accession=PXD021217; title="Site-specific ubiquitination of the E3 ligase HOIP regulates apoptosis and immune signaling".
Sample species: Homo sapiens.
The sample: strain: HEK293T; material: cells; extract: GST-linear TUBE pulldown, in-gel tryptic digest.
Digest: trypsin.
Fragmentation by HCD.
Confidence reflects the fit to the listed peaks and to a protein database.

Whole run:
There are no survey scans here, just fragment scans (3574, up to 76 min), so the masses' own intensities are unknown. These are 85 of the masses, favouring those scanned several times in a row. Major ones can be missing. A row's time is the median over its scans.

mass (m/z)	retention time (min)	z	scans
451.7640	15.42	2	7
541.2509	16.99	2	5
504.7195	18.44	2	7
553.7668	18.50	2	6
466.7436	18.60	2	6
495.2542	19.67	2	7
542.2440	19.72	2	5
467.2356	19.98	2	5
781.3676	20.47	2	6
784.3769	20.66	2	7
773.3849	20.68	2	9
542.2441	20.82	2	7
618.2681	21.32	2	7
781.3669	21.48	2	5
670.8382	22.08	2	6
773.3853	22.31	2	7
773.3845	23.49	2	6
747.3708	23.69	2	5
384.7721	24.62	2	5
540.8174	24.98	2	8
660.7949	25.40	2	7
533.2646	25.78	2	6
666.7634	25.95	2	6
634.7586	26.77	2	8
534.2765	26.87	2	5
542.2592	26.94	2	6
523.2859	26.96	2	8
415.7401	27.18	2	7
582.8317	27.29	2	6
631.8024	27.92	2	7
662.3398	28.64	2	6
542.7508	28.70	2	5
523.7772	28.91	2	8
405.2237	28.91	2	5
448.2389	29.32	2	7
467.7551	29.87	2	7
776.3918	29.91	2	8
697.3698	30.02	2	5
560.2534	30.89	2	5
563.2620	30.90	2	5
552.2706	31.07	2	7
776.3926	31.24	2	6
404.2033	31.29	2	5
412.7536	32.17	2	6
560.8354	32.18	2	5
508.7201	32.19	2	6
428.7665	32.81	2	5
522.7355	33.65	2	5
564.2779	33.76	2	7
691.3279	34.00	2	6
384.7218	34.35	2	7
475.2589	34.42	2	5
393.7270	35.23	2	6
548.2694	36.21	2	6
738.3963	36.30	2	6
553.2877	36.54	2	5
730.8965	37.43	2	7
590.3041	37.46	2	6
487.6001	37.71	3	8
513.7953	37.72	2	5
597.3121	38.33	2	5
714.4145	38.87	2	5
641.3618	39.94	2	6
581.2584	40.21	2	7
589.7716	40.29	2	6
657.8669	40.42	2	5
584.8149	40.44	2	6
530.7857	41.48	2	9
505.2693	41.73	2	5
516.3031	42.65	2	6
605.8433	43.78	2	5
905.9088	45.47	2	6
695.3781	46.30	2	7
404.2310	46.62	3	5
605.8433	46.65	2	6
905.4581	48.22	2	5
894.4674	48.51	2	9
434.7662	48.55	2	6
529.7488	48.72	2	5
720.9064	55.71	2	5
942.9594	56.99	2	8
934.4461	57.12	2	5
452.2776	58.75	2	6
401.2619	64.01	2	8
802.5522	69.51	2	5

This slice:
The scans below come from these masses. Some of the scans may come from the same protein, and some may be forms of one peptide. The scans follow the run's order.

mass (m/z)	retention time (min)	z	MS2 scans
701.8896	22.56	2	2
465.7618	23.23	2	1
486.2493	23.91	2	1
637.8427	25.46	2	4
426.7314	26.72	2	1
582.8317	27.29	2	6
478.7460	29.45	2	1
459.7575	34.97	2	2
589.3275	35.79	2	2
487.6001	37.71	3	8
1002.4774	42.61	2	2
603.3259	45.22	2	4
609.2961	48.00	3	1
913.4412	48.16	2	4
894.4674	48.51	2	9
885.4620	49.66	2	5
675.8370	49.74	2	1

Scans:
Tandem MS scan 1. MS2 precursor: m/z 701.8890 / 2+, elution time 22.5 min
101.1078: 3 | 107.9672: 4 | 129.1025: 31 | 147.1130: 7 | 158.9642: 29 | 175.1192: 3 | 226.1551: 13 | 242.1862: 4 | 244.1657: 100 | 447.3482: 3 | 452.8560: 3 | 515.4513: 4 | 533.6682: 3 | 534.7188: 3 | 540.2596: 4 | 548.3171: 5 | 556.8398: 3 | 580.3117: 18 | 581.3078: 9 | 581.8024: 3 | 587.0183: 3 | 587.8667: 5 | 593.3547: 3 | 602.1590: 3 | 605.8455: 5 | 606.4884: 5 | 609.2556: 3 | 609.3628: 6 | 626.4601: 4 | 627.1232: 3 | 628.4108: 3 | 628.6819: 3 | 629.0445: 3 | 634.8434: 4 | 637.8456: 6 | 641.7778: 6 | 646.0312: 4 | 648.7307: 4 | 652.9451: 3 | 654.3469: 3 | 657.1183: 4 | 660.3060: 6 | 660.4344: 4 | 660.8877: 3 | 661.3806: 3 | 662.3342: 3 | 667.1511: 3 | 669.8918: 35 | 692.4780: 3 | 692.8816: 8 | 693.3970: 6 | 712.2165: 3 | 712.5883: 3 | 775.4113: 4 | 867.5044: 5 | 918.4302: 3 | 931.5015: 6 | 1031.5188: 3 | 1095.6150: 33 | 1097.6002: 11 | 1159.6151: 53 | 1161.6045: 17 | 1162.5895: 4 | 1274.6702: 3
First choice: KLTEGVLM[Oxidation]RDPK
Reliability: 99%
Could also be: none
Source protein: E3 ubiquitin-protein ligase RNF31 (RNF31, Q96EP0)
Ions assigned: y2 (244.17); b10 (1159.62); precursor-CH4SO²⁺ (669.89); b10-CH4SO (1095.62); y1-H2O (129.10); b10²⁺ (580.31); y10 (1161.60); y2-H2O (226.16); y10-CH4SO (1097.60); y10²⁺ (581.31); precursor-H2O²⁺ (692.88); y1 (147.11); y11²⁺ (637.85); y8 (931.50); y11-CH4SO²⁺ (605.85); y8-CH4SO (867.50); b2 (242.19); y6 (775.41); a1 (101.11); y11 (1274.67); y5 (662.33)

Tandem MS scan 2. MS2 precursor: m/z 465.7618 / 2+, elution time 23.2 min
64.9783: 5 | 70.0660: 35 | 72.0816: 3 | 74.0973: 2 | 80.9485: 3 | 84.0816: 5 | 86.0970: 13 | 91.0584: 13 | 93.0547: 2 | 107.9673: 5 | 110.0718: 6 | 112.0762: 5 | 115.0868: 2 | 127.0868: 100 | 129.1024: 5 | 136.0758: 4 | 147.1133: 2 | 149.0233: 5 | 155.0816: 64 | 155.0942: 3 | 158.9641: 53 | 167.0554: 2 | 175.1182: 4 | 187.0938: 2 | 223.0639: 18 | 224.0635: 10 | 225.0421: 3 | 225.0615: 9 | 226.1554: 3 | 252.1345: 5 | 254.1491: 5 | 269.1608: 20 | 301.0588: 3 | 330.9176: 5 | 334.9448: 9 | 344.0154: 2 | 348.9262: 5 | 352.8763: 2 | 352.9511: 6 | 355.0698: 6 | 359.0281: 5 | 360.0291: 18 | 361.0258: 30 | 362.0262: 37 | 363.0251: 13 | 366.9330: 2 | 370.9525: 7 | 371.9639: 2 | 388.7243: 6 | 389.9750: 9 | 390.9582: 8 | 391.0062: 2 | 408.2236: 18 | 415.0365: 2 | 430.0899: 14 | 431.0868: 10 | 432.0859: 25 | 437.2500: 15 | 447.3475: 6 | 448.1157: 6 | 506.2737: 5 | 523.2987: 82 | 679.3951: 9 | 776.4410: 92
First choice: GPPK[Formyl]PGPPR
Reliability: 90%
Could also be: none
Source protein: E3 ubiquitin-protein ligase RNF31 (RNF31, Q96EP0)
Ions assigned: a2 (127.09); y7 (776.44); y5 (523.30); b2 (155.08); Imm-P (70.07); b4 (408.22); y8²⁺ (437.25); y6 (679.40); y7²⁺ (388.72); b3 (252.13); y5-NH3 (506.27); internal PK[Formyl] (254.15); y1 (175.12); internal PK[Formyl]-CO (226.16)

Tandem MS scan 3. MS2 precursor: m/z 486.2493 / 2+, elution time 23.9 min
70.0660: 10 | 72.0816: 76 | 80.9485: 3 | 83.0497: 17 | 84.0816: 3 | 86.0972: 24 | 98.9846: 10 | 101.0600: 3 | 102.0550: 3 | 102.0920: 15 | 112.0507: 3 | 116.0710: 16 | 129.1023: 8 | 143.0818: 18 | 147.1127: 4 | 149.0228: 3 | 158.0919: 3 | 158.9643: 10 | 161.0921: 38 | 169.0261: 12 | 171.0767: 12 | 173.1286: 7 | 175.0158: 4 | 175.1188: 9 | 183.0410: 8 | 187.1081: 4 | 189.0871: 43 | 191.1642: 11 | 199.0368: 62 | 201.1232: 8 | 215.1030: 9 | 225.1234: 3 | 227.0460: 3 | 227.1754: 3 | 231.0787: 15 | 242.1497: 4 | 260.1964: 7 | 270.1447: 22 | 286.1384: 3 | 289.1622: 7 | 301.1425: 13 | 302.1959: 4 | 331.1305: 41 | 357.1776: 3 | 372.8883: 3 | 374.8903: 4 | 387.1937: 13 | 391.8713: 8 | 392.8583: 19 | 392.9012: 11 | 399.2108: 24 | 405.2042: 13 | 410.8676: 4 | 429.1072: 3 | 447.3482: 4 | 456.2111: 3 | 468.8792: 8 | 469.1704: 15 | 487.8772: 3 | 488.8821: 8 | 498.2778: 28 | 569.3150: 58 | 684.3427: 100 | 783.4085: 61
First choice: no peptide assigned

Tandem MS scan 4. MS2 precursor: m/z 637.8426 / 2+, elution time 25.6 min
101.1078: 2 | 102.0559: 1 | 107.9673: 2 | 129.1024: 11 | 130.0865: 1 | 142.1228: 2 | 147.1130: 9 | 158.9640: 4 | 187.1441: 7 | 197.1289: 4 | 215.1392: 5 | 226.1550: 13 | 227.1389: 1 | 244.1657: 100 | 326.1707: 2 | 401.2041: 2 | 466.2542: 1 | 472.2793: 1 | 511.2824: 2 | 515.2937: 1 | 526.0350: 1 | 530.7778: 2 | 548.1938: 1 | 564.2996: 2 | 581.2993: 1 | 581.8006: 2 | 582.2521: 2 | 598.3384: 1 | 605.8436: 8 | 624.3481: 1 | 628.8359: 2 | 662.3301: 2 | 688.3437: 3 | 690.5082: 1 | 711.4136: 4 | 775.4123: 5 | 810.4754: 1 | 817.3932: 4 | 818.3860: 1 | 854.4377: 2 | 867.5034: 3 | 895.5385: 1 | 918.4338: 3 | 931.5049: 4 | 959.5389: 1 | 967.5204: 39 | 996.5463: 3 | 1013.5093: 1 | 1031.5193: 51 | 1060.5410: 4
Relative to scan 1, the neutral mass is about 128.09 Da lighter. Recurring here: that scan's y1, y2, y5, y6, y8 and y10²⁺. Shifted by that mass: that scan's b10 to 1031.52 (b9 here).
First choice: LTEGVLM[Oxidation]RDPK
Reliability: 99%
Could also be: none
Source protein: E3 ubiquitin-protein ligase RNF31 (RNF31, Q96EP0)
Ions assigned: y2 (244.17); b9 (1031.52); b9-CH4SO (967.52); y2-H2O (226.16); y1-H2O (129.10); y1 (147.11); precursor-CH4SO²⁺ (605.84); a2 (187.14); y6 (775.41); b2 (215.14); b2-H2O (197.13); y8 (931.50); y9 (1060.54); y6-CH4SO (711.41); y9-CH4SO (996.55); y8-CH4SO (867.50); Imm-K (101.11); y5 (662.33); y9²⁺ (530.78); b4 (401.20); b3-H2O (326.17); precursor-H2O²⁺ (628.84); y10²⁺+i (581.80); b9-H2O (1013.51); y10²⁺ (581.30); y1-NH3 (130.09); y8²⁺ (466.25); y2-NH3 (227.14); y4 (515.29); Imm-E (102.06)

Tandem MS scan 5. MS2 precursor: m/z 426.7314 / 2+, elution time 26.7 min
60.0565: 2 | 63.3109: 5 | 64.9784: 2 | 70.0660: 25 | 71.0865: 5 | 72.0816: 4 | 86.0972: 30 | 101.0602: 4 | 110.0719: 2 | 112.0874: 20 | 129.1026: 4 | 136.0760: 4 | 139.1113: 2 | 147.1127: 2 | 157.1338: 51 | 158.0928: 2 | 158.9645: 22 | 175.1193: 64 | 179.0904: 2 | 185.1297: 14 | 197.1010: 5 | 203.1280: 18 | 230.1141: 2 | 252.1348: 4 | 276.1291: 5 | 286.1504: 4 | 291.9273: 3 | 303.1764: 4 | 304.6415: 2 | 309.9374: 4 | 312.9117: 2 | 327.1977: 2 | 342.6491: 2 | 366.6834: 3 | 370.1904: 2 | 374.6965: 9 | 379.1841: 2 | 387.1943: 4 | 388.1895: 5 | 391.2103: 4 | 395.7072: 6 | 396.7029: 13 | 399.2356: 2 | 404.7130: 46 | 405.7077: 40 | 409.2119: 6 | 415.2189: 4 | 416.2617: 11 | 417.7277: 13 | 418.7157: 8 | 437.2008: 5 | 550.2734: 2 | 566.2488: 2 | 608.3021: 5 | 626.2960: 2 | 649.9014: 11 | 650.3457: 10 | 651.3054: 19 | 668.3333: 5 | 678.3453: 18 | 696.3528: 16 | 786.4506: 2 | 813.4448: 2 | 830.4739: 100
First choice: ALTELQR with a sodium ion in place of a proton (+21.982 Da) (unlocalised)
Reliability: 90%
Could also be: none
Source protein: E3 ubiquitin-protein ligase RNF31 (RNF31, Q96EP0)
Ions assigned: y1 (175.12); a2 (157.13); Imm-L/I (86.10); Imm-R-NH3 (112.09); y5-NH3 (651.31); b6 (678.35); b2 (185.13); precursor-H2O²⁺ (417.73); y3 (416.26); a6 (650.35); y5 (668.33); b4 (437.20); y6²⁺ (391.21); y2 (303.18); y2-NH3 (286.15); y1-NH3 (158.09); y3-NH3 (399.24)

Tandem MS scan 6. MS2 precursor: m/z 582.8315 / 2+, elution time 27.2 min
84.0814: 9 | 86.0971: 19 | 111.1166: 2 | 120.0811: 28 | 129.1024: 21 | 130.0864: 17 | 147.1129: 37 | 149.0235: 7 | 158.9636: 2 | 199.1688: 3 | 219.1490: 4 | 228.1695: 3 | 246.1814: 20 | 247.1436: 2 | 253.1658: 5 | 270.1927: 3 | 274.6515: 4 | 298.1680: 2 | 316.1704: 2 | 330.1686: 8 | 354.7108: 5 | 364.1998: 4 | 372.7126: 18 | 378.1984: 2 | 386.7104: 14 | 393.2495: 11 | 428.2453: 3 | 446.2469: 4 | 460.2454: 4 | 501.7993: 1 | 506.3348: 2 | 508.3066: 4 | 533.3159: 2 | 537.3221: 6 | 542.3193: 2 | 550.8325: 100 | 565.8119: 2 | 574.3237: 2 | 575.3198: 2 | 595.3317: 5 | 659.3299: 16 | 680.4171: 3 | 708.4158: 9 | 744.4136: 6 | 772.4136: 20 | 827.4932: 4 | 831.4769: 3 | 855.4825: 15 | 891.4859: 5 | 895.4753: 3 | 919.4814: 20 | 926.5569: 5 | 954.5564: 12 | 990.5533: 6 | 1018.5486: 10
First choice: LRGGM[Oxidation]QIFVK
Reliability: 99%
Could also be: none
Source protein: Polyubiquitin-C (UBC, P0CG48) (or a close relative)
Ions assigned: precursor-CH4SO²⁺ (550.83); y1 (147.11); Imm-F (120.08); y1-H2O (129.10); b7 (772.41); y2 (246.18); b8 (919.48); Imm-L/I (86.10); y1-NH3 (130.09); b6 (659.33); b8-CH4SO (855.48); b7²⁺ (386.71); b9-CH4SO (954.56); y3 (393.25); b9 (1018.55); b7-CH4SO (708.42); Imm-K-NH3 (84.08); b6²⁺ (330.17); a9 (990.55); a8 (891.49); b2-NH3 (253.17); b6-CH4SO (595.33); b8²⁺ (460.25); internal FV-CO (219.15); b2 (270.19); y2-H2O (228.17); y8-CH4SO (831.48); y8 (895.48); y4 (506.33); b7-NH3²⁺ (378.20); precursor-NH3²⁺ (574.32); internal FV (247.14)

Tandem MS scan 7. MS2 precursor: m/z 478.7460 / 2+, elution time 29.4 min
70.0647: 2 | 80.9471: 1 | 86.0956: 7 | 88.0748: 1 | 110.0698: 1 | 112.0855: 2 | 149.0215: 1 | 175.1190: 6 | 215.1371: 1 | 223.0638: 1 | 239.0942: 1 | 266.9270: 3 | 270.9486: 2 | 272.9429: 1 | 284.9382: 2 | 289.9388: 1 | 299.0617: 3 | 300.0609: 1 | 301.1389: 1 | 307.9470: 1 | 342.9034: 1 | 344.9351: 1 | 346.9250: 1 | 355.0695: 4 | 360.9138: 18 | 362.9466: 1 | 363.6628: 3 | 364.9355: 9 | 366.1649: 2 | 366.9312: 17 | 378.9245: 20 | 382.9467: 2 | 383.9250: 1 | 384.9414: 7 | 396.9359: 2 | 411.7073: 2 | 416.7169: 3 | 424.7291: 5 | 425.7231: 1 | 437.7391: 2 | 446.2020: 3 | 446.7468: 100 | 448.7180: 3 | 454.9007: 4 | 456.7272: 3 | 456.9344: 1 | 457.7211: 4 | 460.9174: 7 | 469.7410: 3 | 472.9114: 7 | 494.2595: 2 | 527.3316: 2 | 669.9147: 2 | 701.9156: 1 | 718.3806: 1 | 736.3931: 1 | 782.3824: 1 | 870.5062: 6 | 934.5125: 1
First choice: unidentified

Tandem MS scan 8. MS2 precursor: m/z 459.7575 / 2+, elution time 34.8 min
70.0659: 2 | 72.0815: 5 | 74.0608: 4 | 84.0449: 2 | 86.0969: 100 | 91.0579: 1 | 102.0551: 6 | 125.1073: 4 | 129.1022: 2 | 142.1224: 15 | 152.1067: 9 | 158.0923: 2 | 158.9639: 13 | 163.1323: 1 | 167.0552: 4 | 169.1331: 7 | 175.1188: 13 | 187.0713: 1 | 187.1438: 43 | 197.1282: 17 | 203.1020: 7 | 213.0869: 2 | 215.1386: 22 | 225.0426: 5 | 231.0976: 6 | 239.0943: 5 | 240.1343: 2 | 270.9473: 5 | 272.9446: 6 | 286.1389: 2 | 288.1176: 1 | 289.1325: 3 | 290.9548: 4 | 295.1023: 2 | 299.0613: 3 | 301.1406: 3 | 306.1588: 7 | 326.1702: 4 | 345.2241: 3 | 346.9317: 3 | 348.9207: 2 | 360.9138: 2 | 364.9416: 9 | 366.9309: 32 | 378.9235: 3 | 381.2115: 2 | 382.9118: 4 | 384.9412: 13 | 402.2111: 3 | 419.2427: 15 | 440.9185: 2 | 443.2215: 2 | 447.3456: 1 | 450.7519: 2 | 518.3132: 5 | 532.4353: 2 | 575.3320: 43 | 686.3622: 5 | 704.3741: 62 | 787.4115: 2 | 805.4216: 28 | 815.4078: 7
Compared with scan 4, the neutral mass is about 356.17 Da lighter. The peaks in common include scan 4's b2. Moved by the same mass: scan 4's y5 to 306.16 (y2 here), y6 to 419.24 (y3 here), y8 to 575.33 (y5 here), y9 to 704.37 (y6 here).
First choice: LTEGVLMR
Reliability: 99%
Could also be: none
Source protein: E3 ubiquitin-protein ligase RNF31 (RNF31, Q96EP0)
Ions assigned: Imm-L/I (86.10); y6 (704.37); y5 (575.33); a2 (187.14); y7 (805.42); b2 (215.14); b2-H2O (197.13); y3 (419.24); y1 (175.12); internal TE-CO (203.10); y2 (306.16); Imm-E (102.06); internal TE (231.10); Imm-V (72.08); y4 (518.31); y6-H2O (686.36); b3-H2O (326.17); Imm-T (74.06); y2-NH3 (289.13); internal TE-H2O (213.09); Imm-E-H2O (84.04); y7-H2O (787.41); internal EGV (286.14); y1-NH3 (158.09); precursor-H2O²⁺ (450.75); internal TEG (288.12); internal EG (187.07)

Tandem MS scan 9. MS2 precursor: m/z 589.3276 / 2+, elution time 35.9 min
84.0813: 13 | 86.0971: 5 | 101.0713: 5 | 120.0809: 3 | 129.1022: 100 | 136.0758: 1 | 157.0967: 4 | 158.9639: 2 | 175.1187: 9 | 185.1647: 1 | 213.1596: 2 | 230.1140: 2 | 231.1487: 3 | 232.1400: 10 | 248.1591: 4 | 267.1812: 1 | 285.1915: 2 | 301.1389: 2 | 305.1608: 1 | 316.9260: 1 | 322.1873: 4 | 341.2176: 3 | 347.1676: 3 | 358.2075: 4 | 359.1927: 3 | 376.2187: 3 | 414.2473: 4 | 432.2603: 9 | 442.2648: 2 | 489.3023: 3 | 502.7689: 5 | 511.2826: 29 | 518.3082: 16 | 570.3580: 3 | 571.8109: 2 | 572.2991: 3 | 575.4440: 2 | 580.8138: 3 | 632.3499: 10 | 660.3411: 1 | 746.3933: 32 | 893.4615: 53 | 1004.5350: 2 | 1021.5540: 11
First choice: GVKFNNPVFR
Reliability: 99%
Could also be: none
Source protein: E3 ubiquitin-protein ligase RNF31 (RNF31, Q96EP0)
Ions assigned: a2 (129.10); y7 (893.46); y6 (746.39); y8²⁺ (511.28); y4 (518.31); Imm-K-NH3 (84.08); y8 (1021.55); y5 (632.35); y1 (175.12); b4 (432.26); y8-NH3²⁺ (502.77); b4-H2O (414.25); b2 (157.10); y2 (322.19); precursor-NH3²⁺ (580.81); Imm-F (120.08); y8-NH3 (1004.54); b3 (285.19); b3-H2O (267.18); y2-NH3 (305.16); b6 (660.34)

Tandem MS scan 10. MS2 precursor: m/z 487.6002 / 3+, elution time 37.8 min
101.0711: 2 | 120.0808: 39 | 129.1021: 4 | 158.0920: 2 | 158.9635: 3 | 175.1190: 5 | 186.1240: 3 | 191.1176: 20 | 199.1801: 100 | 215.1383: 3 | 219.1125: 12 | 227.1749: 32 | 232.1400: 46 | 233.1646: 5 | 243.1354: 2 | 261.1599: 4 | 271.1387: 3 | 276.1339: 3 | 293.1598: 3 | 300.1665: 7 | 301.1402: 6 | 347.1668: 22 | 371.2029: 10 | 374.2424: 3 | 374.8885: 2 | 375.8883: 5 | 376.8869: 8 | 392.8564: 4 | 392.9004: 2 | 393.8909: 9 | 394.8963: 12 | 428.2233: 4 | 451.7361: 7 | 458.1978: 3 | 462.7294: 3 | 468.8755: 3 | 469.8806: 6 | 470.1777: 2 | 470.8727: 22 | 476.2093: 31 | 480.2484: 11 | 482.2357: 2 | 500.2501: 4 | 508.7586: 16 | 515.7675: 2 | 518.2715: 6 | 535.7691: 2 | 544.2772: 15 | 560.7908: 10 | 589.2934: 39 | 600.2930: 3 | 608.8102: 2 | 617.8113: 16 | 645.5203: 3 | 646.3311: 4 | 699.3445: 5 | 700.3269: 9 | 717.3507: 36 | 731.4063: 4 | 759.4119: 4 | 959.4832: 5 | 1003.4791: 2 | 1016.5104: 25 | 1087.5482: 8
First choice: LIFAGK[GG]QLEDGR
Reliability: 99%
Could also be: none
Source protein: Polyubiquitin-C (UBC, P0CG48) (or a close relative)
Ions assigned: a2 (199.18); y2 (232.14); Imm-F (120.08); y5 (589.29); y6 (717.35); b2 (227.17); y4 (476.21); y8 (1016.51); y3 (347.17); internal FA-CO (191.12); y10²⁺ (617.81); y8²⁺ (508.76); y9²⁺ (544.28); internal FA (219.11); y7²⁺ (480.25); internal K[GG]Q (371.20); y6-NH3 (700.33); y9 (1087.55); internal GK[GG] (300.17); internal FAGK[GG] (518.27); y6-H2O (699.34); y7 (959.48); internal IF-CO (233.16); y1 (175.12); internal GK[GG]Q (428.22); y8-NH3²⁺ (500.25); internal IF (261.16); internal LE-CO (215.14); b3 (374.24); y4-H2O (458.20); internal FAG (276.13); internal LE (243.14); y9-NH3²⁺ (535.77); y10-H2O²⁺ (608.81); y1-NH3 (158.09); Imm-Q (101.07)

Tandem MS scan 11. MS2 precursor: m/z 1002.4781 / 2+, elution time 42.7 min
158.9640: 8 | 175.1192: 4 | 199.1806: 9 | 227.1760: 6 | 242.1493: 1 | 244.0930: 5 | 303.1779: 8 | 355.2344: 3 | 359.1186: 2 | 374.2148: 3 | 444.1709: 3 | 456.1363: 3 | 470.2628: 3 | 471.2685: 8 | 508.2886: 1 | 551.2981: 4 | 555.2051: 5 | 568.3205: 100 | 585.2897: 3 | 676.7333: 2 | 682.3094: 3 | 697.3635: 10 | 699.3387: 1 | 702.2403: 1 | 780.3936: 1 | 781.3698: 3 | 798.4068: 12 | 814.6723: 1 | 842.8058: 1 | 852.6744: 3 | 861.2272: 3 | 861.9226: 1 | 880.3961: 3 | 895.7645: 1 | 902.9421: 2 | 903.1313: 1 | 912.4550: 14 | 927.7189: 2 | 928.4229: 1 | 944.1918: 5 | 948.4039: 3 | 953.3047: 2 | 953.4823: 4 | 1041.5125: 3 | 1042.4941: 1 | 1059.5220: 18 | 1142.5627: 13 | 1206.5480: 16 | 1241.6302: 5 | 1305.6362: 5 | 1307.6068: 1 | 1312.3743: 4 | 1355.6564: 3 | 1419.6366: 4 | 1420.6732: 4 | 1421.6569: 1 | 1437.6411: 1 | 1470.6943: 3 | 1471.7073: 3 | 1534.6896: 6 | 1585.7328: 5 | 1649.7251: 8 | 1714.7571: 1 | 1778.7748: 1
First choice: LLQDN[Deamidated]NVM[Oxidation]FNTEPPAGAR
Reliability: 80%
Could also be: LLQDNN[Deamidated]VM[Oxidation]FNTEPPAGAR, 20%
Source protein: E3 ubiquitin-protein ligase RNF31 (RNF31, Q96EP0)
Ions assigned, taking the likeliest candidate: y6 (568.32); y10 (1059.52); b10 (1206.55); y9 (912.46); y11-CH4SO (1142.56); b7 (798.41); y7 (697.36); a2 (199.18); y3 (303.18); y15 (1649.73); y5 (471.27); b2 (227.18); y14 (1534.69); y15-CH4SO (1585.73); y12-CH4SO (1241.63); internal QD (244.09); y12 (1305.64); y6-NH3 (551.30); y1 (175.12); y16-H2O²⁺ (880.40); b4 (470.26); y14-CH4SO+i (1471.71); b3 (355.23); y10-H2O (1041.51); b7-NH3 (781.37); b6-NH3 (682.31); b5 (585.29); y14-CH4SO (1470.69); y4 (374.21); internal DN[Deamidated]NV (444.17); internal QDN[Deamidated] (359.12); b11 (1307.61); b6 (699.34); internal LQ (242.15); y10-NH3 (1042.49); b7-H2O (780.39)

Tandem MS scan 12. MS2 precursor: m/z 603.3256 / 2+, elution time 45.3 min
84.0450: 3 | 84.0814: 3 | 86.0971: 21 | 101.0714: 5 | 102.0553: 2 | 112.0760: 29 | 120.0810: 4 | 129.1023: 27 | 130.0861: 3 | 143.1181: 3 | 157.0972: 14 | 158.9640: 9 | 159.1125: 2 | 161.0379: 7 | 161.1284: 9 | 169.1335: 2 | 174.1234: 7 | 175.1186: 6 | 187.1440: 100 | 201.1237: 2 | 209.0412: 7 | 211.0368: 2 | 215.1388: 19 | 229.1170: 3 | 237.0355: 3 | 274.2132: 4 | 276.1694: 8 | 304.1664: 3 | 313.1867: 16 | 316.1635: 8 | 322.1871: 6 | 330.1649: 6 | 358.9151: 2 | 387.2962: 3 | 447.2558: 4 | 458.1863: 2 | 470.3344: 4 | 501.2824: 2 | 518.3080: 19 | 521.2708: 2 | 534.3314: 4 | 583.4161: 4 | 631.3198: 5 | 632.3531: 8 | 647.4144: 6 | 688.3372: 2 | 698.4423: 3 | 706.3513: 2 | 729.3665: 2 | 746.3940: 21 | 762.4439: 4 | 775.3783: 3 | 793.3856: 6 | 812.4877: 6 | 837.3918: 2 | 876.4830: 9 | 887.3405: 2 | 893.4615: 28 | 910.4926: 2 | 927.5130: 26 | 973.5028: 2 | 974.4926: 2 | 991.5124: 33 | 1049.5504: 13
Relative to scan 9, this peptide measures about 28.00 Da heavier. The peaks in common include scan 9's b2, y1, y2, y4, y5, y6 and y7. Moved by the same mass: that scan's b3 to 313.19, b6 to 688.34, y8 to 1049.55.
First choice: GVK[Formyl]FNNPVFR
Reliability: 90%
Could also be: none
Source protein: E3 ubiquitin-protein ligase RNF31 (RNF31, Q96EP0)
Ions assigned: y7 (893.46); a2 (129.10); y6 (746.39); y4 (518.31); b3 (313.19); b2 (157.10); y8 (1049.55); y5 (632.35); y1 (175.12); y2 (322.19); Imm-F (120.08); y4-NH3 (501.28); b6 (688.34); y6-NH3 (729.37)

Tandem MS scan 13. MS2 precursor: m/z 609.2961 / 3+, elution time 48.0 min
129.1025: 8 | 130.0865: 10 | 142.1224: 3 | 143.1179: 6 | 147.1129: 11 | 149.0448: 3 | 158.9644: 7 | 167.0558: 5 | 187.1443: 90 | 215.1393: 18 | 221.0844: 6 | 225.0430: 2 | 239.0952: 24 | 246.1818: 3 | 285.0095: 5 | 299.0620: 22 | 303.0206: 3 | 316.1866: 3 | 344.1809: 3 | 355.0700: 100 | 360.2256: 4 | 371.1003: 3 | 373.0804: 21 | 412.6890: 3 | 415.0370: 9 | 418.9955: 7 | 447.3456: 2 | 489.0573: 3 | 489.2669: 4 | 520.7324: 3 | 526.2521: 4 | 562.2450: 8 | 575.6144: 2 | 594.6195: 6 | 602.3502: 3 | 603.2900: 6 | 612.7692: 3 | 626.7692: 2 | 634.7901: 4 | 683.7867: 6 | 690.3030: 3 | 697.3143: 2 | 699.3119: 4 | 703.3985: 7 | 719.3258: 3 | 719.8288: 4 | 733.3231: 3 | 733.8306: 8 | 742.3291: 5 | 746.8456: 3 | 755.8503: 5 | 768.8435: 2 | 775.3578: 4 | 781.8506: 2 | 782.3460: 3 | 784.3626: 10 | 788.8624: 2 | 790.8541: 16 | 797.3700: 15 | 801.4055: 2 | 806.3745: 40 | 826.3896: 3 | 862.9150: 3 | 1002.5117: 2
First choice: TITLEVEPSDTIENVK with a calcium ion in place of two protons (+37.947 Da); the site is not settled
Reliability: 90%
Could also be: none
Source protein: Polyubiquitin-C (UBC, P0CG48) (or a close relative)
Ions assigned: a2 (187.14); y14²⁺ (806.37); b2 (215.14); y14-H2O²⁺ (797.37); y1 (147.11); y1-NH3 (130.09); y1-H2O (129.10); y6 (703.40); precursor-H2O³⁺ (603.29); y13²⁺ (755.85); y4 (489.27); y3 (360.23); y12²⁺ (699.31); b3 (316.19); y12-H2O²⁺ (690.30); y5 (602.35); internal TIE (344.18); y13-H2O²⁺ (746.85); y15²⁺ (862.92); y2 (246.18); y9 (1002.51); y7-NH3 (801.41); y15³⁺ (575.61)

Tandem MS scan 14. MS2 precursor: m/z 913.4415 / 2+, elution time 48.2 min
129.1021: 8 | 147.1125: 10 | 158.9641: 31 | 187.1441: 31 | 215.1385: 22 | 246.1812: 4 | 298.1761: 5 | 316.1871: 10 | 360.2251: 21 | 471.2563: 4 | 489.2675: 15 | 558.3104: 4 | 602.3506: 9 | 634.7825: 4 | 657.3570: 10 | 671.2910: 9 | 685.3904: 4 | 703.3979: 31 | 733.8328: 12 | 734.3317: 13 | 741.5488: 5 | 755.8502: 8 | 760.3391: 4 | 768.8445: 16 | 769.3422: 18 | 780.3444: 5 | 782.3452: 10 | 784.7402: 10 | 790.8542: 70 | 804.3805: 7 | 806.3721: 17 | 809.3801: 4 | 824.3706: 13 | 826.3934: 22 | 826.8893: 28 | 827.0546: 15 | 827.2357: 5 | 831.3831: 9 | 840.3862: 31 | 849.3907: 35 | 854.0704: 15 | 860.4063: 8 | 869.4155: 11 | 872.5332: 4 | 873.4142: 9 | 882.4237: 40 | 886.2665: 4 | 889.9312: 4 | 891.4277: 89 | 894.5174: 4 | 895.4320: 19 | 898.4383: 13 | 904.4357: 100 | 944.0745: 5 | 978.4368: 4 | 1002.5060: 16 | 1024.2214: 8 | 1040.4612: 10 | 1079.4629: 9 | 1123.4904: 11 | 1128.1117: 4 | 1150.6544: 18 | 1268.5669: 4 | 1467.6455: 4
The same neutral mass as scan 13, in a different charge state and at about the same time. A modification may sit on another residue here, which would move the fragments between the two sites. Shared peaks include that scan's y2, y3, y4, y5, y6, y9, y13²⁺ and y14²⁺.
First choice: TITLEVEPSDTIENVK with a calcium ion in place of two protons (+37.947 Da) (unlocalised)
Reliability: 90%
Could also be: none
Source protein: Polyubiquitin-C (UBC, P0CG48) (or a close relative)
Ions assigned: precursor-H2O²⁺ (904.44); y6 (703.40); a2 (187.14); b2 (215.14); y3 (360.23); y14²⁺ (806.37); y9 (1002.51); y4 (489.27); b7 (824.37); b10 (1123.49); y1 (147.11); b3 (316.19); y5 (602.35); y1-H2O (129.10); y13²⁺ (755.85); b3-H2O (298.18); y11 (1268.57); y6-H2O (685.39); y4-H2O (471.26); y2 (246.18); b5 (558.31); y11²⁺ (634.78)

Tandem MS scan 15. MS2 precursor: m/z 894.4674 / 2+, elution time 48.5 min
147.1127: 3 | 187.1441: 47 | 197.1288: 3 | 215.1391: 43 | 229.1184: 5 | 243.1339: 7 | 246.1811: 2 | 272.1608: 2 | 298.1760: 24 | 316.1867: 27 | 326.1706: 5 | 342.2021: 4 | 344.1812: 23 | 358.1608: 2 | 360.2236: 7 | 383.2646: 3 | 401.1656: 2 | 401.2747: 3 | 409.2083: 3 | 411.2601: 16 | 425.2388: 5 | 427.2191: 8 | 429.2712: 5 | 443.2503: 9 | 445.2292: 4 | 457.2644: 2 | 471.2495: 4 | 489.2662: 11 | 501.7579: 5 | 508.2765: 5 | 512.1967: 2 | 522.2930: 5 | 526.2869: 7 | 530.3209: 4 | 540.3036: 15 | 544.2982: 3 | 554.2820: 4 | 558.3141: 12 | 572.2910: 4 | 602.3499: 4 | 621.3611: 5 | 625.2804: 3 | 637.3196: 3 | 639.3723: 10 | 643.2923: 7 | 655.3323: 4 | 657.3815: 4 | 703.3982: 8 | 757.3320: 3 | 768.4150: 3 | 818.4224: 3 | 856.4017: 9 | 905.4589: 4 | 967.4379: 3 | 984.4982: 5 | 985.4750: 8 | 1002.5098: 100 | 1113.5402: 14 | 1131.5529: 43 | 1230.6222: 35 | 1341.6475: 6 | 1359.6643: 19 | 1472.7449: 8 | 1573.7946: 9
Compared with scan 13, this peptide measures about 37.95 Da lighter. The peaks in common include that scan's b3, y1, y2, y3, y4, y5, y6 and y9.
First choice: TITLEVEPSDTIENVK
Reliability: 99%
Could also be: none
Source protein: Polyubiquitin-C (UBC, P0CG48) (or a close relative)
Ions assigned: y9 (1002.51); a2 (187.14); y10 (1131.55); b2 (215.14); y11 (1230.62); b3 (316.19); b3-H2O (298.18); internal TLE (344.18); y12 (1359.66); b4-H2O (411.26); b5-H2O (540.30); y10-H2O (1113.54); b5 (558.31); y4 (489.27); b6-H2O (639.37); y14 (1573.79); internal TLEV (443.25); y6 (703.40); y13 (1472.74); y9-NH3 (985.48); y3 (360.22); internal LE (243.13); internal PSDTIE (643.29); y12-H2O (1341.65); b4 (429.27); y9²⁺ (501.76); internal VEP (326.17); internal EV (229.12); y9-H2O (984.50); a5 (530.32); y8 (905.46); b6 (657.38); y5 (602.35); internal LEV (342.20); b7-H2O (768.42); y1 (147.11); y7 (818.42); b2-H2O (197.13); a4 (401.27); y2 (246.18); internal EVE (358.16); internal ITLE (457.26); internal PSDT (401.17)

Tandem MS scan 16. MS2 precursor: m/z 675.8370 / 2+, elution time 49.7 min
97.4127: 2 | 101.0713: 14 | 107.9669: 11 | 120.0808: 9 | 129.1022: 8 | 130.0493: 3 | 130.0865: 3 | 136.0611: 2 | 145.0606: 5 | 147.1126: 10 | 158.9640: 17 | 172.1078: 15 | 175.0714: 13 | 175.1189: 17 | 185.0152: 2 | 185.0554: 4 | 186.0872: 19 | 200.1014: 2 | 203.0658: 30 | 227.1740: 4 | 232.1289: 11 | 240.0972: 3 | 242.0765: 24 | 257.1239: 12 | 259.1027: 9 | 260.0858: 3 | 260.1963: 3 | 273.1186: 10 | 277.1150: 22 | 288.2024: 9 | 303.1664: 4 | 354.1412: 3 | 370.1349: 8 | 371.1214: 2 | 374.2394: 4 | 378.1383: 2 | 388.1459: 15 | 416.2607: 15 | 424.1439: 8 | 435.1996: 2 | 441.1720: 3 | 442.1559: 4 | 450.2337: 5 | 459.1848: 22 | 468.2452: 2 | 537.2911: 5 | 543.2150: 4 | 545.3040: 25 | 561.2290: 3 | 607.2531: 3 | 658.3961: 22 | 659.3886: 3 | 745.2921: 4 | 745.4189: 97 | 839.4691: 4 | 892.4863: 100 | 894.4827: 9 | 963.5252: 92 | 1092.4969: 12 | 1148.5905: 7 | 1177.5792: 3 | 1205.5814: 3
First choice: DSGQAFSLEQLR
Reliability: 99%
Could also be: none
Source protein: E3 ubiquitin-protein ligase RNF31 (RNF31, Q96EP0)
Ions assigned: y7 (892.49); y6 (745.42); y8 (963.53); b2 (203.07); y4 (545.30); b3-H2O (242.08); b5 (459.18); internal GQ (186.09); y1 (175.12); y3 (416.26); internal QA-CO (172.11); b4 (388.15); Imm-Q (101.07); a2 (175.07); internal GQA (257.12); internal SGQ (273.12); y2 (288.20); Imm-F (120.08); b4-H2O (370.13); internal SG (145.06); y9-H2O²⁺ (537.29); b2-H2O (185.06); b5-NH3 (442.16); b3 (260.09); b5-H2O (441.17); b4-NH3 (371.12); internal QA (200.10)

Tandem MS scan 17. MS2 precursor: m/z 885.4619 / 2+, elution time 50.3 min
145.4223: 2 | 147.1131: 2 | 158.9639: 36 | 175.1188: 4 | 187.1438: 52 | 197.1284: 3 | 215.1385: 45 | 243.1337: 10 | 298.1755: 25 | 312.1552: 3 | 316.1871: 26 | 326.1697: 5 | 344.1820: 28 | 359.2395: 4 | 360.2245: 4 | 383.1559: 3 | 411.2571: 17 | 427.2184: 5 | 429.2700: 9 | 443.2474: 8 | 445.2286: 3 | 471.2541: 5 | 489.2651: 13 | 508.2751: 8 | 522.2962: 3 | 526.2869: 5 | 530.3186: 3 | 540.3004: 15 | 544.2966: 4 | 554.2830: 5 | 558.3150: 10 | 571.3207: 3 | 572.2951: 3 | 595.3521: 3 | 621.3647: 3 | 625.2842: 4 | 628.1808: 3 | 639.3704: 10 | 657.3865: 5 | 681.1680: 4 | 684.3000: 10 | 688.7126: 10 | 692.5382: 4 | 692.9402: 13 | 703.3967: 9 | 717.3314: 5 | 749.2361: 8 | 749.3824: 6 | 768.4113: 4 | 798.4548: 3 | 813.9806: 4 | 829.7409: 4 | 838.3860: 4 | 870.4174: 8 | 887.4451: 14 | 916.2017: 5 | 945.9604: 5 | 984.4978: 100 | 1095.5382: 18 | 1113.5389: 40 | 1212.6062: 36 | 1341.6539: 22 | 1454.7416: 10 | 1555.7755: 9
Against scan 15, the neutral mass is about 18.01 Da lighter. Shared peaks include scan 15's b3, b4, b5, b6, y1, y3, y4 and y6. Moved by the same mass: scan 15's y8 to 887.45, y9 to 984.50, y10 to 1113.54, y11 to 1212.61, y12 to 1341.65.
First choice: TITLEVEPS[Dehydrated]DTIENVK
Reliability: 55%
Could also be: TITLEVEPSD[Dehydrated]TIENVK, 35%
Source protein: Polyubiquitin-C (UBC, P0CG48) (or a close relative)
Ions assigned, taking the likeliest candidate: y9 (984.50); a2 (187.14); b2 (215.14); y10 (1113.54); y11 (1212.61); internal TLE (344.18); b3 (316.19); b3-H2O (298.18); y12 (1341.65); y10-H2O (1095.54); b4-H2O (411.26); b5-H2O (540.30); y8 (887.45); y4 (489.27); y13 (1454.74); internal LE (243.13); b6-H2O (639.37); b5 (558.32); y14 (1555.78); b4 (429.27); y6 (703.40); internal TLEV (443.25); y8-NH3 (870.42); y4-H2O (471.25); b6 (657.39); internal VEP (326.17); y3 (360.22); b7-H2O (768.41); internal PS[Dehydrated]DTIE (625.28); internal PS[Dehydrated]DT (383.16); b2-H2O (197.13); a5 (530.32); y1 (147.11)

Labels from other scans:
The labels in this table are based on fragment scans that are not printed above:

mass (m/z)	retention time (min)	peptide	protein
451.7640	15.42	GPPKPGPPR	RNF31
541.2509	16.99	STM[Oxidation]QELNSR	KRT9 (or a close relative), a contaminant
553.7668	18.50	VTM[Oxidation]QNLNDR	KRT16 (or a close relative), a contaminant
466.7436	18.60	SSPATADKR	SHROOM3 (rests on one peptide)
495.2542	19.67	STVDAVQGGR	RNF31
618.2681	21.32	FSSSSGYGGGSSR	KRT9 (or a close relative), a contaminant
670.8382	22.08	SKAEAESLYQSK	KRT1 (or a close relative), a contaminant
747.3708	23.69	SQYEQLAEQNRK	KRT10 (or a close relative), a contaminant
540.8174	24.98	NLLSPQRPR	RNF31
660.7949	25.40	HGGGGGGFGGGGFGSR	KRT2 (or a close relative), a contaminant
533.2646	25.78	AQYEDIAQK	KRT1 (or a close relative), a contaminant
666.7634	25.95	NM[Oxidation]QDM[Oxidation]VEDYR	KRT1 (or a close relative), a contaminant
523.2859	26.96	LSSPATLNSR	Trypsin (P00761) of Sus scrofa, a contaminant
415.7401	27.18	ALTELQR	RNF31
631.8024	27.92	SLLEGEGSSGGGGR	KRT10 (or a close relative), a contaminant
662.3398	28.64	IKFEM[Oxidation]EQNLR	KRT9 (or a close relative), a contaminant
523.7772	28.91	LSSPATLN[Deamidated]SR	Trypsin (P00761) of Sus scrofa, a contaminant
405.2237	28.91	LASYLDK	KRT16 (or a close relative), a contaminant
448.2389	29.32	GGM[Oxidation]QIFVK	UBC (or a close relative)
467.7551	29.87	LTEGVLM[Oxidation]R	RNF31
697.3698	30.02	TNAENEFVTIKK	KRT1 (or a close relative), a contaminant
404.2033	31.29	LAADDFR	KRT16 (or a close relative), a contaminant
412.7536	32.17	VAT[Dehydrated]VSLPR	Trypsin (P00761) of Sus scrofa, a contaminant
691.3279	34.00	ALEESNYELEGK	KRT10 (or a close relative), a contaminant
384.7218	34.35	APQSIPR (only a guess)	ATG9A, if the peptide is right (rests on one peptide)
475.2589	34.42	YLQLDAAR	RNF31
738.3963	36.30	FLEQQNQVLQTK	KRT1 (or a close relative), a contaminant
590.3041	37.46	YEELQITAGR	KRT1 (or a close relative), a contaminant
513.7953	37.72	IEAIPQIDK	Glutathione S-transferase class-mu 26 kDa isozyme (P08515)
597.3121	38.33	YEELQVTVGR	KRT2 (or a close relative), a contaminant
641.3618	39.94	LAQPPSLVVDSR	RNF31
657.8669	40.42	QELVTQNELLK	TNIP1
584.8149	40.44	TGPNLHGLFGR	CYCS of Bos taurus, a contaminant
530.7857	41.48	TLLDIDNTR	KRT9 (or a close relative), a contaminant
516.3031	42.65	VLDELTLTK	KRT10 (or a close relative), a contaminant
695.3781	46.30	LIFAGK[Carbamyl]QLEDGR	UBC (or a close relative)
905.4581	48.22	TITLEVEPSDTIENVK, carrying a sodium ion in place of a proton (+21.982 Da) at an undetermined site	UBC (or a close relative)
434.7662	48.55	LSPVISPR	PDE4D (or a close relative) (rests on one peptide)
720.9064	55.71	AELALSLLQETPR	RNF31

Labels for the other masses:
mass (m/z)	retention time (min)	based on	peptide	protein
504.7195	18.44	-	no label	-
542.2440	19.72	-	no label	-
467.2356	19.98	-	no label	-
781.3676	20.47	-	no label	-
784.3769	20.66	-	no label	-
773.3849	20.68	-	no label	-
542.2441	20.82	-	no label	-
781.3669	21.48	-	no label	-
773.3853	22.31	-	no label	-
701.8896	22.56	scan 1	KLTEGVLM[Oxidation]RDPK	RNF31
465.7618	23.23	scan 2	GPPK[Formyl]PGPPR	RNF31
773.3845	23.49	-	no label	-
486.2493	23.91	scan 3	no label	-
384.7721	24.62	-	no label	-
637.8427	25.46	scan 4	LTEGVLM[Oxidation]RDPK	RNF31
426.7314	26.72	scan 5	ALTELQR + a sodium ion in place of a proton (+21.982 Da) (site open)	RNF31
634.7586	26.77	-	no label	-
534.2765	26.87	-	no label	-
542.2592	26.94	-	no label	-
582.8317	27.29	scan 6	LRGGM[Oxidation]QIFVK	UBC (or a close relative)
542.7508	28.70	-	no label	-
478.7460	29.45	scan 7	no label	-
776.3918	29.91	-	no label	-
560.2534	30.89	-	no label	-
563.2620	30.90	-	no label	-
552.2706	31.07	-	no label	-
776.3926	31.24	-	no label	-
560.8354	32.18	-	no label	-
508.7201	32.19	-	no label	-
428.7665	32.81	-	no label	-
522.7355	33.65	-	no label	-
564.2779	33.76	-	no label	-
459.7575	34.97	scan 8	LTEGVLMR	RNF31
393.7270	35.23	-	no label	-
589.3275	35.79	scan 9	GVKFNNPVFR	RNF31
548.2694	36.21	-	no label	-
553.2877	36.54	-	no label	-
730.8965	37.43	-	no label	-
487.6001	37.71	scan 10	LIFAGK[GG]QLEDGR	UBC (or a close relative)
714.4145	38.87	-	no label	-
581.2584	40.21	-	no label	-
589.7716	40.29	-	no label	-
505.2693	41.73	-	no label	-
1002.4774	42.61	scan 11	LLQDN[Deamidated]NVM[Oxidation]FNTEPPAGAR (site uncertain)	RNF31
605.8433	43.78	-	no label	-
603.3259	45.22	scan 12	GVK[Formyl]FNNPVFR	RNF31
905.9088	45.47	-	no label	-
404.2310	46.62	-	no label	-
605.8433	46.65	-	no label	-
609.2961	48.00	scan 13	TITLEVEPSDTIENVK, carrying a calcium ion in place of two protons (+37.947 Da) at an undetermined site	UBC (or a close relative)
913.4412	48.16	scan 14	TITLEVEPSDTIENVK plus a calcium ion in place of two protons (+37.947 Da), site not determined	UBC (or a close relative)
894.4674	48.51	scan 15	TITLEVEPSDTIENVK	UBC (or a close relative)
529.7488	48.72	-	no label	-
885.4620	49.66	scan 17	TITLEVEPS[Dehydrated]DTIENVK (site uncertain)	UBC (or a close relative)
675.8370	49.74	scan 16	DSGQAFSLEQLR	RNF31
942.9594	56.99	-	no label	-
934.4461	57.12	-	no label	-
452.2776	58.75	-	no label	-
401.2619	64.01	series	likely an ethoxylated polymer, in a series with steps of C2H4O	-
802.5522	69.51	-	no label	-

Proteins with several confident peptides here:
- Scans 1, 2, 4, 5, 8, 9, 11, 12 and 16: 8 peptides of E3 ubiquitin-protein ligase RNF31 (RNF31, Q96EP0). These scans cover residues 24-35, 97-106, 455-463, 608-614, 784-795 and 945-962 of its 1072 residues.
- Scans 6, 10, 13, 14, 15 and 17: 3 peptides of Polyubiquitin-C (UBC, P0CG48). These scans cover residues 12-27, 43-54 and 73-82 of its 685 residues. Each could also come from a close relative.